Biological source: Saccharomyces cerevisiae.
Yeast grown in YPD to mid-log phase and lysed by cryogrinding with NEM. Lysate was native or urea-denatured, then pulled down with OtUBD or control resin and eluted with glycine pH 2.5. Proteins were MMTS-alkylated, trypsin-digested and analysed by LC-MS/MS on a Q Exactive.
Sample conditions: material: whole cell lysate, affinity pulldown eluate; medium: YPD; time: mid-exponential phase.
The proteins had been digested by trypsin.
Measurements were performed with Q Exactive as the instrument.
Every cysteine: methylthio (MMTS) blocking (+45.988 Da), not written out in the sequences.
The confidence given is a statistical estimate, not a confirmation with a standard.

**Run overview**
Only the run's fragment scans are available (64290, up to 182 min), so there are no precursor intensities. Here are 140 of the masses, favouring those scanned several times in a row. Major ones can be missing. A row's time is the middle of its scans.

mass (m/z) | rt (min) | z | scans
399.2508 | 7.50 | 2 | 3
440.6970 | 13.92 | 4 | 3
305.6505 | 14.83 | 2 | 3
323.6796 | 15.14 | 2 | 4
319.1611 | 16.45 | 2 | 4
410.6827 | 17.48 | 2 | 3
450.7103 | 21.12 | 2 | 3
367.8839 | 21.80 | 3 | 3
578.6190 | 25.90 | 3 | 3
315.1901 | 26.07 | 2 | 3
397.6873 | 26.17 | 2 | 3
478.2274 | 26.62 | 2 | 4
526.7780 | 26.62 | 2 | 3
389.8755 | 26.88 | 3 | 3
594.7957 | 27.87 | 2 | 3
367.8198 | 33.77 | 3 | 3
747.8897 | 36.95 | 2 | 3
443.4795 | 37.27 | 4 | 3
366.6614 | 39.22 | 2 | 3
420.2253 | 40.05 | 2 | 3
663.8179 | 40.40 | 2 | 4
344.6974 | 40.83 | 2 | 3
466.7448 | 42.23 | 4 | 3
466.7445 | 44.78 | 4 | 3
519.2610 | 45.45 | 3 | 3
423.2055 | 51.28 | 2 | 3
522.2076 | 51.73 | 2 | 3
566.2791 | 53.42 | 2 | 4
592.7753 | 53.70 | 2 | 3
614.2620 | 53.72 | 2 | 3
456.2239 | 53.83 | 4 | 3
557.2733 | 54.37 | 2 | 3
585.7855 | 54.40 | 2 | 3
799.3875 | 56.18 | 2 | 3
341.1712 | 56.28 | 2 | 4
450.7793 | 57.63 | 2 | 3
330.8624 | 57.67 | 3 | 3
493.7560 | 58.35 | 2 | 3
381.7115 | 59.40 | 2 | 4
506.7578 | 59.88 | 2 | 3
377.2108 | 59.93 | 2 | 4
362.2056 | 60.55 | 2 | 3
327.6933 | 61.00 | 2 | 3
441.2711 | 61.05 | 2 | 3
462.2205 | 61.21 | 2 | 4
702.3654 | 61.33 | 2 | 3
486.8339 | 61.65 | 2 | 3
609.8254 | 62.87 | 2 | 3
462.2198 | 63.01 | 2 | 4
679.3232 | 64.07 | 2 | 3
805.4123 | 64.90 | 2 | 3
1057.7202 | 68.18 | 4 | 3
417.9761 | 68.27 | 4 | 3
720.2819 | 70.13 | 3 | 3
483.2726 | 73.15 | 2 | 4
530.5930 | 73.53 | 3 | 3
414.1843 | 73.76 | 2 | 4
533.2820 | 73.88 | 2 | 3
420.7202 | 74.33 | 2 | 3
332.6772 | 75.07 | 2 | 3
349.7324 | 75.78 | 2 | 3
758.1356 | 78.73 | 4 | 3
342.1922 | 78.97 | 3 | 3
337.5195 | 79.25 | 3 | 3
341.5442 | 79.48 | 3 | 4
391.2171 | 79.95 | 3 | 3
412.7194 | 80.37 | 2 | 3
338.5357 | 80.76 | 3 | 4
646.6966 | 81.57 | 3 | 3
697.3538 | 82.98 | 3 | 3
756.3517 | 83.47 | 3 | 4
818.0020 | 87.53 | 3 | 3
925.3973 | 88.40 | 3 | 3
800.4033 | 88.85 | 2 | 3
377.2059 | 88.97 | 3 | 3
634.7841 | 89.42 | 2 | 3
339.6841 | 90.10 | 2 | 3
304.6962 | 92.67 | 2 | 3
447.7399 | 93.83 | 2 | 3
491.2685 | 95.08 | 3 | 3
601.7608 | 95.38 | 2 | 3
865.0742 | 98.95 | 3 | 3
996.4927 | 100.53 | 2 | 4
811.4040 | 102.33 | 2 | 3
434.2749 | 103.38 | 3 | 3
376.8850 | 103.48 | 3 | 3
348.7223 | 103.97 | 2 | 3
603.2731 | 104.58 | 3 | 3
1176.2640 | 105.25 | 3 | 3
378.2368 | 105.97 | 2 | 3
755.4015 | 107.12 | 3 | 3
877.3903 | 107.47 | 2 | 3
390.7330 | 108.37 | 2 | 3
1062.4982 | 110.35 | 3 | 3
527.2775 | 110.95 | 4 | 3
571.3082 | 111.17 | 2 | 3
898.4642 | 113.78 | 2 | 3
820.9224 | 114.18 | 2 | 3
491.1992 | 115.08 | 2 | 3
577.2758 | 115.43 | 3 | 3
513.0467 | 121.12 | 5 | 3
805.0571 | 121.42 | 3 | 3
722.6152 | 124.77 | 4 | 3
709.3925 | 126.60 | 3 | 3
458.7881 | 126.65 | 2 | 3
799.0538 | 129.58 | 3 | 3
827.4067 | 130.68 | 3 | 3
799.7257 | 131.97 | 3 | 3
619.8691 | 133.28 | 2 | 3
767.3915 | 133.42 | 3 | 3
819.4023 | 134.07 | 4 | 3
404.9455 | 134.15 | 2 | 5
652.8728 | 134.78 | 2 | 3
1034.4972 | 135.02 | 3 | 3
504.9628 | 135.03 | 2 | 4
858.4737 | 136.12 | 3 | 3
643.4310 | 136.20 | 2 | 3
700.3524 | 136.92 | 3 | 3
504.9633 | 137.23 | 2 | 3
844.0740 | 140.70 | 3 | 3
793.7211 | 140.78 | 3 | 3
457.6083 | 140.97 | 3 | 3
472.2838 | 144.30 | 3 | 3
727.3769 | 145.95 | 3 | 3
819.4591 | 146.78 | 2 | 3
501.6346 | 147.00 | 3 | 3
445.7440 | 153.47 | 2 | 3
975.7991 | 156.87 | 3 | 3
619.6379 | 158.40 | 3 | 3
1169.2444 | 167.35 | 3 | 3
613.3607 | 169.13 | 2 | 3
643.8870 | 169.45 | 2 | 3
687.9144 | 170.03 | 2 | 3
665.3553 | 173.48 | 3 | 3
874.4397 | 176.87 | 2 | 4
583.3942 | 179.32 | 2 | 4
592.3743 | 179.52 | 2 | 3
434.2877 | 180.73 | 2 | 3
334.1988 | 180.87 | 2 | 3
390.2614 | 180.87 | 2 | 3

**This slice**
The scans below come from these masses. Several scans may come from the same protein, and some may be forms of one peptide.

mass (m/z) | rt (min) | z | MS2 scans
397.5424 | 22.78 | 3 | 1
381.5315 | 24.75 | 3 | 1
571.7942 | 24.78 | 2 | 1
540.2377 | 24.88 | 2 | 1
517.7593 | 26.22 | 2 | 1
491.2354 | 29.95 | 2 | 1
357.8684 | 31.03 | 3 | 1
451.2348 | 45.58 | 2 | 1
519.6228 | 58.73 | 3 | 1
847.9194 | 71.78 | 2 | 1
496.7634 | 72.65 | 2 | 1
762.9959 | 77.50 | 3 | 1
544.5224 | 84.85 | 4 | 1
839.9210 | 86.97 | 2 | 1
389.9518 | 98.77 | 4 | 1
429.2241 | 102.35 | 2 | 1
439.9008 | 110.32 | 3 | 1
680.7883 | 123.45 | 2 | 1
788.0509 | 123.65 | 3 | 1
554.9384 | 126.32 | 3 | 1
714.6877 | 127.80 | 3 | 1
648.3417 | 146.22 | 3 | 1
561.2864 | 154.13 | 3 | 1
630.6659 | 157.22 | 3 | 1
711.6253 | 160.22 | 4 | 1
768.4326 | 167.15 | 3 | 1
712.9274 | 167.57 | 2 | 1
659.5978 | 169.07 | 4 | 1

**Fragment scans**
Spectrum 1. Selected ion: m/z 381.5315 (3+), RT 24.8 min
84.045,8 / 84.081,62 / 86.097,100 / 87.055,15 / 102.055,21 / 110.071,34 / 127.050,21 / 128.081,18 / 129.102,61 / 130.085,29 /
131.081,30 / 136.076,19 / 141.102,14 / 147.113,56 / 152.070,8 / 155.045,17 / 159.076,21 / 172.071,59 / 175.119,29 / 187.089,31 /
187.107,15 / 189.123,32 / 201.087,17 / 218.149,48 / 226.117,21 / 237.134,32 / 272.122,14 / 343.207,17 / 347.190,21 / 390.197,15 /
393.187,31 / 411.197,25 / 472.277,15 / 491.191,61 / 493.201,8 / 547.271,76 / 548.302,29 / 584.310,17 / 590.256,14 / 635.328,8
Peptide: VHSSPSSNSLK
Confidence in the match: very high, 99%
Source protein: Heme-responsive zinc finger transcription factor HAP1 (HAP1, P0CE41)
What each peak is:
86.097: imm. L/I
84.081: imm. K-NH3
129.102: y1-H2O
147.113: y1
110.071: imm. H
237.134: b2
393.187: b4-H2O
548.302: y5
130.085: y1-NH3
411.197: b4
87.055: imm. N
272.122: internal SSP
635.328: y6

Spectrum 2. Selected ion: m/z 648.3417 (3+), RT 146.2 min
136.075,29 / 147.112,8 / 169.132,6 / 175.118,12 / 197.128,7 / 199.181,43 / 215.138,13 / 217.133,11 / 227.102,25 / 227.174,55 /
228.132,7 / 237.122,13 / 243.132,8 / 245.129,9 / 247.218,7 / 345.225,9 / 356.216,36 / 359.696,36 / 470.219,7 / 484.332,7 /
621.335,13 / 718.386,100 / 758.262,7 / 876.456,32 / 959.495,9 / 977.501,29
Peptide: ILELPEN(+0.98)GVTGTPFEGLR
Confidence in the match: high, 90%
Source protein: Arrestin-related trafficking adapter 5 (ART5, P53244)
What each peak is:
718.386: y6
227.174: b2
199.181: a2
356.216: b3
359.696: y6(2+)
876.456: y8
977.501: y9
227.102: internal PE
621.335: y5
215.138: internal LE-CO
175.118: y1
217.133: internal PF-CO
345.225: y3
245.129: internal PF
959.495: y9-H2O
243.132: internal LE

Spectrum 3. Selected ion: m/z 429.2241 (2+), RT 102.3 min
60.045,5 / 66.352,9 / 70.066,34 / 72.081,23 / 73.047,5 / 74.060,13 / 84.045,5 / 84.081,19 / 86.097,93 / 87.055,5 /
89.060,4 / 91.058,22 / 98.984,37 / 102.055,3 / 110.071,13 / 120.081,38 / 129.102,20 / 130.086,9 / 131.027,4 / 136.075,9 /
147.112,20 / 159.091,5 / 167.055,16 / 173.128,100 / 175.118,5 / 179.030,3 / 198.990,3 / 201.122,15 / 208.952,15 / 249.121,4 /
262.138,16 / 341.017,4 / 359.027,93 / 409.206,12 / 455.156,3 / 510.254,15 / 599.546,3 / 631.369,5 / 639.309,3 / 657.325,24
Peptide: SLFTFDK
Confidence in the match: very high, 99%
Source protein: Protein virilizer (VIR1, P53185)
What each peak is:
173.128: a2
86.097: imm. L/I
120.081: imm. F
657.325: y5
129.102: y1-H2O
147.112: y1
84.081: imm. K-NH3
262.138: y2
510.254: y4
201.122: b2
74.060: imm. T
409.206: y3
130.086: y1-NH3
60.045: a1
249.121: internal FT
639.309: y5-H2O

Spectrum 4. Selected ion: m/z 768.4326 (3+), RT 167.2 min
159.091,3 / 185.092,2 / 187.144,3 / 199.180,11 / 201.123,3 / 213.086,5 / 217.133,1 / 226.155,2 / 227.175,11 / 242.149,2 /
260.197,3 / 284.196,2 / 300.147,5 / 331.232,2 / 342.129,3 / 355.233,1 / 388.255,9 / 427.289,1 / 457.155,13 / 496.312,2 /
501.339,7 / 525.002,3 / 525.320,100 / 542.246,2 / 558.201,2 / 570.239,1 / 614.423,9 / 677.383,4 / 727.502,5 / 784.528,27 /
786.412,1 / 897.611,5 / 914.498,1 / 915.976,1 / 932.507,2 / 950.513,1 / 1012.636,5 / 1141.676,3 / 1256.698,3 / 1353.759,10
Peptide: IIVTSTSFTPDEDIGILLGALK
Confidence in the match: very high, 99%
Source protein: Chitobiosyldiphosphodolichol beta-mannosyltransferase (ALG1, P16661)
What each peak is:
784.528: y8
457.155: internal PDED
199.180: a2
227.175: b2
1353.759: y13
388.255: y4
614.423: y6
501.339: y5
213.086: internal PD
1012.636: y10
727.502: y7
897.611: y9
677.383: y13(2+)
1256.698: y12
201.123: internal VT
260.197: y2
342.129: internal PDE
1141.676: y11
932.507: b9-H2O
331.232: y3
242.149: internal LGA
284.196: internal IGI
496.312: b5-H2O
185.092: internal PD-CO
355.233: internal LLGA
950.513: b9
570.239: internal PDEDI
427.289: b4

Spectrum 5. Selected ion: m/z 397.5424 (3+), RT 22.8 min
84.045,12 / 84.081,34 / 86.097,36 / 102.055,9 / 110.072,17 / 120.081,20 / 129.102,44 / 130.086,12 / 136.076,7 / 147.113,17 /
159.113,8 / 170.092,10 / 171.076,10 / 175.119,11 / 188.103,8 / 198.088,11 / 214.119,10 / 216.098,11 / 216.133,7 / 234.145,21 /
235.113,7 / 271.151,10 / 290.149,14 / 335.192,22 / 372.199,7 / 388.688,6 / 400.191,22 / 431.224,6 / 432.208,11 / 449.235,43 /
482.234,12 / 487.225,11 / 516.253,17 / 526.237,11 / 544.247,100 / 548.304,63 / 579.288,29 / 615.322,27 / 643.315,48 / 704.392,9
Peptide: RNESGVVNTSK
Confidence in the match: very high, 99%
Source protein: Protein transport protein SEC24 (SEC24, P40482)
What each peak is:
544.247: b5
548.304: y5
643.315: b6
129.102: y1-H2O
449.235: y4
84.081: imm. K-NH3
615.322: a6
400.191: b3
335.192: y3
234.145: y2
147.113: y1
516.253: a5
84.045: imm. E-H2O
130.086: y1-NH3
432.208: y4-NH3
526.237: b5-H2O
198.088: internal NT-H2O
216.098: internal NT
487.225: b4
271.151: b2
214.119: internal VN
704.392: y7
102.055: imm. E
188.103: internal NT-CO
372.199: a3
235.113: b4-H2O(2+)
216.133: y2-H2O
431.224: y4-H2O

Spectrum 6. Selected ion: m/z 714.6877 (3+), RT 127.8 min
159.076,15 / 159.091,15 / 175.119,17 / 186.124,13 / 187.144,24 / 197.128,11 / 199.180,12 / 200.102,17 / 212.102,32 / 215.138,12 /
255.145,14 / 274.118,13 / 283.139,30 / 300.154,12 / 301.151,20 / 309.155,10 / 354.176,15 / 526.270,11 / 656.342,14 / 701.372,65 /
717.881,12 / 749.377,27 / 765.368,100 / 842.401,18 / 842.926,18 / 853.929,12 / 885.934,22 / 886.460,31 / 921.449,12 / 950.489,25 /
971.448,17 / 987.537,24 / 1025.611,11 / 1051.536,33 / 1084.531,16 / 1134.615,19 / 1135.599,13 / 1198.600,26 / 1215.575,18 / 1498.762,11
Peptide: AAGTASWGELFTGKPAM(+15.99)FQR
Confidence in the match: very high, 99%
Source protein: Low-affinity glucose transporter HXT1 (HXT1, P32465)
What each peak is:
765.368: y6
701.372: y6-CH4SO
1051.536: y9
283.139: b4-H2O
749.377: y13(2+)
1198.600: y10
950.489: y8
987.537: y9-CH4SO
885.934: y15(2+)
301.151: b4
200.102: b3
175.119: y1
159.076: internal GT
159.091: imm. W
354.176: b5-H2O
656.342: y11(2+)
186.124: internal GK
274.118: internal SW
853.929: y15-CH4SO(2+)
921.449: y16(2+)
300.154: internal GEL
526.270: y9(2+)

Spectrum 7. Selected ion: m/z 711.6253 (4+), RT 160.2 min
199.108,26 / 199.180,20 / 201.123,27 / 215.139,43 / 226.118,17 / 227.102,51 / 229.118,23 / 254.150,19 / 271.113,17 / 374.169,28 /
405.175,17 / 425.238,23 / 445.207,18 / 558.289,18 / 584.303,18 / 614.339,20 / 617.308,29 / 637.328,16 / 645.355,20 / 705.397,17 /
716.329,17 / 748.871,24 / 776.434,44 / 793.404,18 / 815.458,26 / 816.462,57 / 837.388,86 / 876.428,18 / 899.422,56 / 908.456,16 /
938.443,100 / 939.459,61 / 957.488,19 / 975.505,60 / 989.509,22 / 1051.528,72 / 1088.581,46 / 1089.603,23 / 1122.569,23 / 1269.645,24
Peptide: SATYVKPDIILFPEFALTGYSFHAR
Confidence in the match: high, 90%
Source protein: Protein N-terminal amidase (NTA1, P40354)
What each peak is:
938.443: y8
837.388: y7
1051.528: y9
975.505: b9
1088.581: b10
617.308: y5
374.169: internal FPE
1269.645: y11
1122.569: y10
957.488: b9-H2O
558.289: internal PEFAL
445.207: internal PEFA
405.175: b4-H2O

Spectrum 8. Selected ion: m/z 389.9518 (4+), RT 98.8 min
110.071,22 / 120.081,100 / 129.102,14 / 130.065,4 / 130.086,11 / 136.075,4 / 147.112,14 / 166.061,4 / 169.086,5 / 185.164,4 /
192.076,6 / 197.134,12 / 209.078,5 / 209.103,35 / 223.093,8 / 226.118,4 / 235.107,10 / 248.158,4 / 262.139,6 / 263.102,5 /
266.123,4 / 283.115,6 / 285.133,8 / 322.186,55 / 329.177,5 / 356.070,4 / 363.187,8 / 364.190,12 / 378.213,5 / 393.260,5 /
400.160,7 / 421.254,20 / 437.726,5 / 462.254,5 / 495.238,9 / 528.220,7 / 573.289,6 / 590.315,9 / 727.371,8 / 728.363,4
Peptide: AHLVFDFHQVTDK
Confidence in the match: very high, 99%
Source protein: Adenylosuccinate synthetase (ADE12, P80210)
What each peak is:
120.081: imm. F
322.186: b3
209.103: b2
110.071: imm. H
421.254: b4
147.112: y1
129.102: y1-H2O
364.190: y6(2+)
130.086: y1-NH3
235.107: internal FD-CO
590.315: y5
495.238: y8(2+)
727.371: y6
285.133: internal FH
363.187: y3
400.160: internal DFH
528.220: internal DFHQ
262.139: y2
573.289: y5-NH3
462.254: y4
437.726: y7(2+)
393.260: a4
263.102: internal FD
266.123: internal HQ

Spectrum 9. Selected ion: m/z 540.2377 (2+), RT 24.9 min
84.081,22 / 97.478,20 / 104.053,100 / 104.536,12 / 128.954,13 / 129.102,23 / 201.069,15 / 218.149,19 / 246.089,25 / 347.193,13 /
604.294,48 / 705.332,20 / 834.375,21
Peptide: MNETGEAEAK
Confidence in the match: very high, 99%
Source protein: Heme-responsive zinc finger transcription factor HAP1 (HAP1, P0CE41)
What each peak is:
104.053: imm. M
604.294: y6
246.089: b2
129.102: y1-H2O
84.081: imm. K-NH3
834.375: y8
705.332: y7
218.149: y2
347.193: y3

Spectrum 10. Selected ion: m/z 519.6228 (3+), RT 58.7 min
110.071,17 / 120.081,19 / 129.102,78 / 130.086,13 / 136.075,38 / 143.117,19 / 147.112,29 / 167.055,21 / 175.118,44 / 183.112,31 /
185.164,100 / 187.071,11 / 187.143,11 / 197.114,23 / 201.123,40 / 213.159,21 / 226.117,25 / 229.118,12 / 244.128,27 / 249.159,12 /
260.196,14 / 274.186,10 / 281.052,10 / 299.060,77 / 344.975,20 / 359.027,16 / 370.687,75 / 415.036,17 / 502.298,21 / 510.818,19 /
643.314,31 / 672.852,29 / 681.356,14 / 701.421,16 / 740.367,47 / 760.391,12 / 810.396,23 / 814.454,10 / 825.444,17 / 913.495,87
Peptide: VISTDKPDSPTGVIK
Confidence in the match: high, 90%
Source protein: SIT4-associating protein SAP190 (SAP190, P36123)
What each peak is:
185.164: a2
913.495: y9
129.102: y1-H2O
147.112: y1
672.852: y13(2+)
213.159: b2
701.421: y7
260.196: y2
130.086: y1-NH3

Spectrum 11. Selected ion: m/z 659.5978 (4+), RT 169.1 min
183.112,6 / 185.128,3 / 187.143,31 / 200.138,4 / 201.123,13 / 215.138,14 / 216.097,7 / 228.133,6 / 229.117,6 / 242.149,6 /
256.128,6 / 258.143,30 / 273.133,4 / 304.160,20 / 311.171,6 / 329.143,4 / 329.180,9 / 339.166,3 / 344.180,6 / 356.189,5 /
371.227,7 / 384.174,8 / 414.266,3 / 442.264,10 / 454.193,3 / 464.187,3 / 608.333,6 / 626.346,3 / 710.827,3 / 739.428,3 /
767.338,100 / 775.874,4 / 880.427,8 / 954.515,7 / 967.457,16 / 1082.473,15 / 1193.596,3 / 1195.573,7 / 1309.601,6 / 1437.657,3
Peptide: SGLLATTINTLLQNLDSIPNHDER
Confidence in the match: very high, 99%
Source protein: Protein transport protein SEC24 (SEC24, P40482)
What each peak is:
767.338: y6
187.143: internal TI-CO
258.143: b3
304.160: y2
967.457: y8
1082.473: y9
215.138: internal TI
201.123: internal SI
442.264: b5
329.180: internal TIN
384.174: y6(2+)
880.427: y7
1195.573: y10
371.227: b4
216.097: internal NT
954.515: b10-H2O
242.149: internal LQ
183.112: internal SI-H2O
229.117: internal LD
311.171: internal TIN-H2O
228.133: internal IN
1309.601: y11
356.189: internal LQN
775.874: y13(2+)
200.138: internal IN-CO
626.346: b7-H2O
739.428: b8-H2O
710.827: y12-NH3(2+)
464.187: internal PNHD
414.266: a5
185.128: internal LA
1437.657: y12

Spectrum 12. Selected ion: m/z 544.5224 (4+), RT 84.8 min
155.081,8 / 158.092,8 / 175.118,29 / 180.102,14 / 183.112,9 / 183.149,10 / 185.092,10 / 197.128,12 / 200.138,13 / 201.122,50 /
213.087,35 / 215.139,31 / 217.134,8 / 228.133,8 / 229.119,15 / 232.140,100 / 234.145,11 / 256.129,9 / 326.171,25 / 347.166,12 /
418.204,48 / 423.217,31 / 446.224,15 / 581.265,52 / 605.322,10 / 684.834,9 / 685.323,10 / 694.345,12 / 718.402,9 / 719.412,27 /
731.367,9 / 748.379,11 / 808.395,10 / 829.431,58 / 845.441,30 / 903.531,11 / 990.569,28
Peptide: LPDILNHGQHNQNLYADGR
Confidence in the match: high, 90%
Source protein: Heme-responsive zinc finger transcription factor HAP1 (HAP1, P0CE41)
What each peak is:
232.140: y2
581.265: y5
418.204: y4
175.118: y1
326.171: b3
694.345: y6
347.166: y3
808.395: y7
183.149: a2
158.092: y1-NH3

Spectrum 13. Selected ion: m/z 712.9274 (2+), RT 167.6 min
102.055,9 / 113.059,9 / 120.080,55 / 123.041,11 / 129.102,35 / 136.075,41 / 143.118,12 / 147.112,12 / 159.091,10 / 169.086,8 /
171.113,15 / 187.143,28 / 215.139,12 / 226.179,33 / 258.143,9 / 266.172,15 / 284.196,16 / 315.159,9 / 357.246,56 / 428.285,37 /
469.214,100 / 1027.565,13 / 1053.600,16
Peptide: GLILNWLWAPLK picked at isotope +1
Confidence in the match: very high, 99%
Source protein: Nuclear control of ATPase protein 2 (NCA2, Q12374)
What each peak is:
357.246: y3
428.285: y4
129.102: y1-H2O
284.196: b3
171.113: b2
1027.565: y8
143.118: a2
147.112: y1
159.091: imm. W

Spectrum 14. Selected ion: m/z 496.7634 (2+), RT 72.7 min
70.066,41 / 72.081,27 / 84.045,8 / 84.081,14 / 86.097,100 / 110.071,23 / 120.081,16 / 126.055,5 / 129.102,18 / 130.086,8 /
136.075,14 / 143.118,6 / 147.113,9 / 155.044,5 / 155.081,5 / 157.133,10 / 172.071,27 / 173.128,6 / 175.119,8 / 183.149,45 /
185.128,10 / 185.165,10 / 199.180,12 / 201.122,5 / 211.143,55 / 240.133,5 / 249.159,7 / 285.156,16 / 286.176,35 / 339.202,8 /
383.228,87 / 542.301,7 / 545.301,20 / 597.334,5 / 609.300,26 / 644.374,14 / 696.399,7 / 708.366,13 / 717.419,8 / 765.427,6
Peptide: GNLVSM(+15.99)LSR
Confidence in the match: very high, 99%
Source protein: Inosine-5'-monophosphate dehydrogenase 3 (IMD3, P50095) (or a close relative)
What each peak is:
86.097: imm. L/I
172.071: b2
72.081: imm. V
609.300: y5
545.301: y5-CH4SO
285.156: b3
644.374: y6-CH4SO
708.366: y6
175.119: y1
155.044: b2-NH3

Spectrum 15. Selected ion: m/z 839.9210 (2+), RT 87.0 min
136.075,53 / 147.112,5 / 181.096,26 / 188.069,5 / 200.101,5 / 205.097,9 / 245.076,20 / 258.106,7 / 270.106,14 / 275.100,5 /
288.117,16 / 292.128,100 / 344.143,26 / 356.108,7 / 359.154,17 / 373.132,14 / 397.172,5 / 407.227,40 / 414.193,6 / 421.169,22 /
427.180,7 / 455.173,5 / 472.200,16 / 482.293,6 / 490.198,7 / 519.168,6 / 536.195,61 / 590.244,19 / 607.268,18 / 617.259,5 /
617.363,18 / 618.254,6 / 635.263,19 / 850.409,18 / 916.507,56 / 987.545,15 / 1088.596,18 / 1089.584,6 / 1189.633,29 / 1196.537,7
Peptide: ATDAMTTAPTTPIPYK
Confidence in the match: very high, 99%
Source protein: Protein virilizer (VIR1, P53185)
What each peak is:
916.507: y8
136.075: imm. Y
407.227: y3
1189.633: y11
1088.596: y10
617.363: y5
359.154: b4
288.117: b3
987.545: y9
270.106: b3-H2O
490.198: b5
147.112: y1

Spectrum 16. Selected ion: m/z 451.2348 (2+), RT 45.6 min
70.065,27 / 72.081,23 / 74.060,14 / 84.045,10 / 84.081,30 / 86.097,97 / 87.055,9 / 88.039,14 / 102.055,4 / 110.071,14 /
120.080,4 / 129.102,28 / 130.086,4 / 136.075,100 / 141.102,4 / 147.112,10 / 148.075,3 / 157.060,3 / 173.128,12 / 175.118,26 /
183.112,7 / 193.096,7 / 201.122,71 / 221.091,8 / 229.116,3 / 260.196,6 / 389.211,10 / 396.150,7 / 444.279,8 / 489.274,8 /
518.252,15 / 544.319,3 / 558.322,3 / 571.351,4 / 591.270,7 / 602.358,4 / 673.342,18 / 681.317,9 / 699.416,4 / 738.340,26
Peptide: DIDNPSIK
Confidence in the match: high, 85%
Other contenders: something unlisted - very low, 15%
Source protein: Ribosomal lysine N-methyltransferase 1 (RKM1, Q08961)
What each peak is:
86.097: imm. L/I
201.122: a2
84.081: imm. K-NH3
129.102: y1-H2O
70.065: imm. P
673.342: y6
88.039: a1
147.112: y1
87.055: imm. N
444.279: y4
260.196: y2
130.086: y1-NH3
558.322: y5
229.116: b2
Probable second peptide in the scan: YGYEVDR, 2+, precursor 451.20. Ions: y1 175.118, b2 221.091, y3 389.211, y4 518.252, y5 681.317, y6 738.340

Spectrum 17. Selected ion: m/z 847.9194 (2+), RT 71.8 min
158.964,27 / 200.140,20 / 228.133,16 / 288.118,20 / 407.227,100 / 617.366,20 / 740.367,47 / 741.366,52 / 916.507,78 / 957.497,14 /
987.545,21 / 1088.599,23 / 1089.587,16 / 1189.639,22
Compared with scan 15, the neutral mass is about 16.00 Da heavier. The peaks in common include that scan's b3, y3, y5, y8, y9, y10 and y11.
Peptide: ATDAM(+15.99)TTAPTTPIPYK
Confidence in the match: high, 90%
Source protein: Protein virilizer (VIR1, P53185)
What each peak is:
407.227: y3
916.507: y8
1088.599: y10
1189.639: y11
987.545: y9
288.118: b3
617.366: y5

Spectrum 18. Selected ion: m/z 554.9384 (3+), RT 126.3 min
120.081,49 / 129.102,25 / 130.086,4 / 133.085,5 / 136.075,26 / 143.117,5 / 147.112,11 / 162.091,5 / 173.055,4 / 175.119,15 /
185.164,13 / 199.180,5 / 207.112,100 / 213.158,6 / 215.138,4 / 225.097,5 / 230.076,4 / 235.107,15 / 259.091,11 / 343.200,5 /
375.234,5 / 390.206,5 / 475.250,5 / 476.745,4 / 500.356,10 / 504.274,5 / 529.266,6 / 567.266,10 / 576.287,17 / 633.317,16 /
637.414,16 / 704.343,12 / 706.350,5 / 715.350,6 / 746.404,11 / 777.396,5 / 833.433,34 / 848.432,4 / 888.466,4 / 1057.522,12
Peptide: SFEEISHSLEESLR
Confidence in the match: very high, 99%
Source protein: Nuclear control of ATPase protein 2 (NCA2, Q12374)
What each peak is:
207.112: a2
120.081: imm. F
833.433: y7
633.317: y5
175.119: y1
235.107: b2
1057.522: y9
746.404: y6
259.091: internal EE
529.266: y9(2+)
375.234: y3
225.097: internal SH
504.274: y4
476.745: y8-H2O(2+)

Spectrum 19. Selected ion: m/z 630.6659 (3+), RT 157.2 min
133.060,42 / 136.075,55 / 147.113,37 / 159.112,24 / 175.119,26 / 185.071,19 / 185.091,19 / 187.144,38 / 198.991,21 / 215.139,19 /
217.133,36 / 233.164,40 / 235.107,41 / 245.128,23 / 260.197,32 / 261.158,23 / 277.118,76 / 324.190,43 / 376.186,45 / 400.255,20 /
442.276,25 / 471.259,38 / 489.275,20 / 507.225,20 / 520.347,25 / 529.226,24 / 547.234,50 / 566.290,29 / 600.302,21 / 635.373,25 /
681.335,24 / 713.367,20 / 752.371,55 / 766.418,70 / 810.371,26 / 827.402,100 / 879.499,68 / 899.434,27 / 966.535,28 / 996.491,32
Peptide: FLTHVDNPSLMDFLLK
Confidence in the match: very high, 99%
Source protein: SIT4-associating protein SAP190 (SAP190, P36123)
What each peak is:
827.402: b7
766.418: y6
879.499: y7
376.186: internal DFL
233.164: a2
187.144: y3(2+)
147.113: y1
260.197: y2
966.535: y8
810.371: b7-NH3
520.347: y4
635.373: y5
261.158: b2
507.225: internal LMDF
713.367: b6

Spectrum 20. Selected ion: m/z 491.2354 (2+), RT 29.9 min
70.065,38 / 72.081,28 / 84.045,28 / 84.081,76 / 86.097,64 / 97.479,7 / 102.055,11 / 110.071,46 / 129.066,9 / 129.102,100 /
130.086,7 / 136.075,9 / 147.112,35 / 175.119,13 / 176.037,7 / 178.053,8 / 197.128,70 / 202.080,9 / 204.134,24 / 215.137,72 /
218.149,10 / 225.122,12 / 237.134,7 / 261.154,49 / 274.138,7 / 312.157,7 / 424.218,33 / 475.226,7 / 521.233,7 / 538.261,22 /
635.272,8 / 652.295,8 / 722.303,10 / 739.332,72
Peptide: ELSNNYGGK
Confidence in the match: very high, 99%
Source protein: Ribosomal lysine N-methyltransferase 1 (RKM1, Q08961)
What each peak is:
129.102: y1-H2O
84.081: imm. K-NH3
215.137: a2
739.332: y7
86.097: imm. L/I
261.154: y3
147.112: y1
424.218: y4
84.045: imm. E-H2O
204.134: y2
538.261: y5
225.122: b2-H2O
102.055: a1
722.303: y7-NH3
202.080: internal SN
136.075: imm. Y
635.272: y6-NH3
652.295: y6
130.086: y1-NH3
312.157: b3-H2O
521.233: y5-NH3

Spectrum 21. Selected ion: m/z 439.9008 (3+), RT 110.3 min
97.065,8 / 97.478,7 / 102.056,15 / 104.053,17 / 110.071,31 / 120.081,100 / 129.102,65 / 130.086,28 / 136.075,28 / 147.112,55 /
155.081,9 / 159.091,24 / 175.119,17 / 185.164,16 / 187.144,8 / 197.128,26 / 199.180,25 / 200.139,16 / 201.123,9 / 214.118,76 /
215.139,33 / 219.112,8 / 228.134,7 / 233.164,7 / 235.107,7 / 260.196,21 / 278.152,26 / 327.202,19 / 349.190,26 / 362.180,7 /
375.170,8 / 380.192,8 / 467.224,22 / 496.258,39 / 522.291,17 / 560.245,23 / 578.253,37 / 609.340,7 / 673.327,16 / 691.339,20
Peptide: ELHESLIFAMK
Confidence in the match: very high, 99%
Source protein: Chitobiosyldiphosphodolichol beta-mannosyltransferase (ALG1, P16661)
What each peak is:
120.081: imm. F
129.102: y1-H2O
147.112: y1
496.258: y4
578.253: b5-H2O
215.139: a2
110.071: imm. H
130.086: y1-NH3
278.152: y2
349.190: y3
467.224: internal LHES
691.339: b6-H2O
104.053: imm. M
102.056: a1
201.123: internal SL
219.112: internal FA
380.192: b3
362.180: b3-H2O
609.340: y5

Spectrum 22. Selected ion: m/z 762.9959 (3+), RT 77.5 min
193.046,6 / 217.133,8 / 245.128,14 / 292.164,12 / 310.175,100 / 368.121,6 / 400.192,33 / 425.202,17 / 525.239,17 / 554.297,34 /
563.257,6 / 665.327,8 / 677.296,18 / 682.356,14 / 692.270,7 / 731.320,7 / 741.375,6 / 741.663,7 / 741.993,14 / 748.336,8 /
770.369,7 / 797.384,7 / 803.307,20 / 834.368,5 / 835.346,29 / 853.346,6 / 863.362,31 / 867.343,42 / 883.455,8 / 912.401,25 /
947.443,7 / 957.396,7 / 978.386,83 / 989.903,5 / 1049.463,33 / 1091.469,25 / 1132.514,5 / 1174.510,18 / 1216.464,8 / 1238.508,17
Peptide: RGADYNADDLM(+15.99)HDDQPFYK
Confidence in the match: very high, 99%
Source protein: Low-affinity glucose transporter HXT1 (HXT1, P32465)
What each peak is:
310.175: y2
978.386: b9
867.343: b15(2+)
554.297: y4
400.192: b4
1049.463: y8
863.362: b8
1091.469: b10
912.401: y7
803.307: b14(2+)
1174.510: b11-CH4SO
677.296: b6
1238.508: b11
525.239: y8(2+)
741.993: prec-CH4SO(3+) iso1
682.356: y5
245.128: internal PF
292.164: y2-H2O
217.133: internal PF-CO
748.336: b7
665.327: y5-NH3
731.320: b7-NH3
797.384: y6
741.663: prec-CH4SO(3+)
563.257: b5
368.121: internal HDD

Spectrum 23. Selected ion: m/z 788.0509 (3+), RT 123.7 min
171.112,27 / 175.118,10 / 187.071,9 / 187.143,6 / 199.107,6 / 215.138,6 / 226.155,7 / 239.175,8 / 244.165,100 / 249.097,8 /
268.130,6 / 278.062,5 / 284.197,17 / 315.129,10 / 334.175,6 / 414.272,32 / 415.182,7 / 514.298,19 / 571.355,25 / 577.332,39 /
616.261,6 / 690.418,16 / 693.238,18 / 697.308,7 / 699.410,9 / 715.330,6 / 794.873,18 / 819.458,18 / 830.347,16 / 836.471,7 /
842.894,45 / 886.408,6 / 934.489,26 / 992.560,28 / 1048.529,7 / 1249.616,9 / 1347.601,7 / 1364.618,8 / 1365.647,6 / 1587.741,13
Peptide: GLLPTSEGGSVDSNNDEIYGLPK
Confidence in the match: very high, 99%
Source protein: Heme-responsive zinc finger transcription factor HAP1 (HAP1, P0CE41)
What each peak is:
244.165: y2
577.332: y5
414.272: y4
171.112: b2
934.489: y8
819.458: y7
284.197: b3
690.418: y6
187.071: internal EG
1249.616: y11
1364.618: y12
415.182: internal PTSE
1048.529: y9
1347.601: y12-NH3
226.155: y2-H2O
199.107: internal PT
334.175: internal IYG

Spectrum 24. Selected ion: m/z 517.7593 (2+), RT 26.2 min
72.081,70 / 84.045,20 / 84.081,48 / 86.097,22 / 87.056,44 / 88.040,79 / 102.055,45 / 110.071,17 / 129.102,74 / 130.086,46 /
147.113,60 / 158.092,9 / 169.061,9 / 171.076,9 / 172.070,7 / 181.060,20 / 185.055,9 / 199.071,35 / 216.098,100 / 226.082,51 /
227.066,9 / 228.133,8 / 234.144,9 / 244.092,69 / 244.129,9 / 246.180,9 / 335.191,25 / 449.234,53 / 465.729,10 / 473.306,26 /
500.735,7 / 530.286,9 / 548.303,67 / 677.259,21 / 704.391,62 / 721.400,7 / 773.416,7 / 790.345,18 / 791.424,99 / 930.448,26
Relative to scan 5, the neutral mass is about 156.10 Da lighter. The peaks in common include scan 5's y1, y2, y3, y4, y5 and y7. Shifted by that mass: that scan's b3 to 244.092 (b2 here).
Peptide: NESGVVNTSK
Confidence in the match: very high, 99%
Source protein: Protein transport protein SEC24 (SEC24, P40482)
What each peak is:
216.098: a2
791.424: y8
129.102: y1-H2O
72.081: imm. V
244.092: b2
548.303: y5
704.391: y7
147.113: y1
449.234: y4
226.082: b2-H2O
84.081: imm. K-NH3
130.086: y1-NH3
102.055: imm. E
87.056: a1
335.191: y3
84.045: imm. E-H2O
244.129: internal SGV
227.066: b2-NH3
234.144: y2
773.416: y8-H2O

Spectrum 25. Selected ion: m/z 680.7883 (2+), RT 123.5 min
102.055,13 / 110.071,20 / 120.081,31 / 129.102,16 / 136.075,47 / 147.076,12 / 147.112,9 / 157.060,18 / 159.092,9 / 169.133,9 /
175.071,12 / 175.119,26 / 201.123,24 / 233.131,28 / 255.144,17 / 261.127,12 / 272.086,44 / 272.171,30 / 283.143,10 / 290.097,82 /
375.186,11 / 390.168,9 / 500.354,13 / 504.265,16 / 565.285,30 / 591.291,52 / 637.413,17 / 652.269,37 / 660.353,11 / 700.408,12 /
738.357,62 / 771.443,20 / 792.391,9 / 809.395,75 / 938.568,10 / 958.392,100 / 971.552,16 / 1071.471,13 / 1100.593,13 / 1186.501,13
Peptide: SSDLCAFSTMPR
Confidence in the match: very high, 99%
Source protein: Protein transport protein SEC24 (SEC24, P40482) (or a close relative)
What each peak is:
958.392: y8
290.097: b3
809.395: y7
738.357: y6
591.291: y5
272.086: b3-H2O
120.081: imm. F
272.171: y2
175.119: y1
157.060: b2-H2O
255.144: y2-NH3
1186.501: y10
1071.471: y9
147.076: a2
175.071: b2

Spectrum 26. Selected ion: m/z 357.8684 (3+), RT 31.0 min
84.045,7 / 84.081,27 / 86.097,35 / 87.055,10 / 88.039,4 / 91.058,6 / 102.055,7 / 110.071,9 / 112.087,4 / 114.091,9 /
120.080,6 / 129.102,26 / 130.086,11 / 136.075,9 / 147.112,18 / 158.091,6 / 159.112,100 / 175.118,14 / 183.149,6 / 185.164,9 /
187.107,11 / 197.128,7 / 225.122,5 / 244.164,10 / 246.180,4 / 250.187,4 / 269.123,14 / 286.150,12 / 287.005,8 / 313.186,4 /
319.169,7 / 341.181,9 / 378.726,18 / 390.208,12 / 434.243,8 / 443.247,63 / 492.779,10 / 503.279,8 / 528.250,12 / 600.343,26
Peptide: SVERPIASGR
Confidence in the match: very high, 99%
Source protein: 4-hydroxybenzoate polyprenyltransferase, mitochondrial (COQ2, P32378)
What each peak is:
159.112: a2
443.247: y8(2+)
86.097: imm. L/I
600.343: y6
378.726: y7(2+)
175.118: y1
286.150: internal ER
390.208: y4
187.107: b2
492.779: y9(2+)
434.243: y8-H2O(2+)
84.045: imm. E-H2O
319.169: y3
102.055: imm. E
158.091: y1-NH3
112.087: imm. R-NH3

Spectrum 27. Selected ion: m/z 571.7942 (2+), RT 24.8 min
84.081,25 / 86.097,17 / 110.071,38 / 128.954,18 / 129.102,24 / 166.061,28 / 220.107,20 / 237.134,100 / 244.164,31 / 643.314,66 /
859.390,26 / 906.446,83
Peptide: VHSSPSSNSLK
Confidence in the match: low, 60%
Other contenders: something unlisted - low, 40%
Source protein: Heme-responsive zinc finger transcription factor HAP1 (HAP1, P0CE41), if the peptide is right
What each peak is:
237.134: b2
906.446: y9
110.071: imm. H
84.081: imm. K-NH3
129.102: y1-H2O
86.097: imm. L/I

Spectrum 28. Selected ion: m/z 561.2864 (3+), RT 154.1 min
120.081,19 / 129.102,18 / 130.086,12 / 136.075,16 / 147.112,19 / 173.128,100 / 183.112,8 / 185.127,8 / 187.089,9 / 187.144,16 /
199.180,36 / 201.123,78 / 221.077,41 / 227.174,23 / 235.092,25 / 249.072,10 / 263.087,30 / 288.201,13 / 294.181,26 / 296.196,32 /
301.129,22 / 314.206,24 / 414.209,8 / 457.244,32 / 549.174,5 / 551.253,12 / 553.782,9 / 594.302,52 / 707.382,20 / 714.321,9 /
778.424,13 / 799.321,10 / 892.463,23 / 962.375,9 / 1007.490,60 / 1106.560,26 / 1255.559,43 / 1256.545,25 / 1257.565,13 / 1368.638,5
Peptide: ISILCVDNAIHYFK
Confidence in the match: very high, 99%
Source protein: Protein transport protein SEC24 (SEC24, P40482)
What each peak is:
173.128: a2
201.123: b2
1007.490: y8
594.302: y4
1255.559: y10
221.077: internal CV-CO
199.180: internal IL-CO
296.196: b3-H2O
457.244: y3
263.087: internal LC
1106.560: y9
294.181: y2
235.092: internal LC-CO
314.206: b3
892.463: y7
227.174: internal IL
301.129: internal HY
707.382: y5
147.112: y1
120.081: imm. F
129.102: y1-H2O
136.075: imm. Y
778.424: y6
130.086: y1-NH3
249.072: internal CV
553.782: y9(2+)
183.112: b2-H2O
185.127: internal AI
414.209: internal IHY
1368.638: y11

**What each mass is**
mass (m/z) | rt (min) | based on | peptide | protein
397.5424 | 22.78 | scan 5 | RNESGVVNTSK | SEC24
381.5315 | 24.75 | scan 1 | VHSSPSSNSLK | HAP1
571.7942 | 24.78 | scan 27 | VHSSPSSNSLK (uncertain) | HAP1, if the peptide is right
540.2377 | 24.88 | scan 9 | MNETGEAEAK | HAP1
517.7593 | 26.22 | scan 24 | NESGVVNTSK | SEC24
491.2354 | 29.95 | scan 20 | ELSNNYGGK | RKM1
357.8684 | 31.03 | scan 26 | SVERPIASGR | COQ2
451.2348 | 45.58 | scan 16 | DIDNPSIK | RKM1
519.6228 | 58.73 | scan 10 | VISTDKPDSPTGVIK | SAP190
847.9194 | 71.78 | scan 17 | ATDAM(+15.99)TTAPTTPIPYK | VIR1
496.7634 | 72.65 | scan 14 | GNLVSM(+15.99)LSR | IMD3 (or a close relative)
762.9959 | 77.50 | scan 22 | RGADYNADDLM(+15.99)HDDQPFYK | HXT1
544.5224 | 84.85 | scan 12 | LPDILNHGQHNQNLYADGR | HAP1
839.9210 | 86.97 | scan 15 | ATDAMTTAPTTPIPYK | VIR1
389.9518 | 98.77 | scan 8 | AHLVFDFHQVTDK | ADE12
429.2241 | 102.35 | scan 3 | SLFTFDK | VIR1
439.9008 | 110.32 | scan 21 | ELHESLIFAMK | ALG1
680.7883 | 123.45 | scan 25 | SSDLCAFSTMPR | SEC24 (or a close relative)
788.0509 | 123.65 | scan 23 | GLLPTSEGGSVDSNNDEIYGLPK | HAP1
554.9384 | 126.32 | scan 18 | SFEEISHSLEESLR | NCA2
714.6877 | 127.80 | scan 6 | AAGTASWGELFTGKPAM(+15.99)FQR | HXT1
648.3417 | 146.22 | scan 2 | ILELPEN(+0.98)GVTGTPFEGLR | ART5
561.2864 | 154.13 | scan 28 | ISILCVDNAIHYFK | SEC24
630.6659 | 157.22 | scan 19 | FLTHVDNPSLMDFLLK | SAP190
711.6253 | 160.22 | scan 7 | SATYVKPDIILFPEFALTGYSFHAR | NTA1
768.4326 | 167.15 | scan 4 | IIVTSTSFTPDEDIGILLGALK | ALG1
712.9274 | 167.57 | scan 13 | GLILNWLWAPLK picked at isotope +1 | NCA2
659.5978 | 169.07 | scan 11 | SGLLATTINTLLQNLDSIPNHDER | SEC24

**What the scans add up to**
- Scans 1, 9, 12 and 23: 4 peptides of Heme-responsive zinc finger transcription factor HAP1 (HAP1, P0CE41). These scans cover residues 131-141, 892-933 and 1251-1260 of its 1502 residues. Scan 27 may belong here too.
- Scans 3, 15 and 17: 2 peptides of Protein virilizer (VIR1, P53185). These scans cover residues 453-459 and 827-842 of its 909 residues.
- Scans 4 and 21: 2 peptides of Chitobiosyldiphosphodolichol beta-mannosyltransferase (ALG1, P16661). These scans cover residues 267-288 and 404-414 of its 449 residues.
- Scans 5, 11, 24, 25 and 28: 5 peptides of Protein transport protein SEC24 (SEC24, P40482). These scans cover residues 319-342, 345-358, 460-470 and 579-590 of its 926 residues. 1 of the peptides could also come from a close relative.
- Scans 6 and 22: 2 peptides of Low-affinity glucose transporter HXT1 (HXT1, P32465). These scans cover residues 305-324 and 546-564 of its 570 residues.
- Scans 10 and 19: 2 peptides of SIT4-associating protein SAP190 (SAP190, P36123). These scans cover residues 291-321 of its 1033 residues.
- Scans 13 and 18: 2 peptides of Nuclear control of ATPase protein 2 (NCA2, Q12374). These scans cover residues 10-23 and 360-371 of its 616 residues.
- Scans 16 and 20: 2 peptides of Ribosomal lysine N-methyltransferase 1 (RKM1, Q08961). These scans cover residues 41-48 and 268-276 of its 583 residues.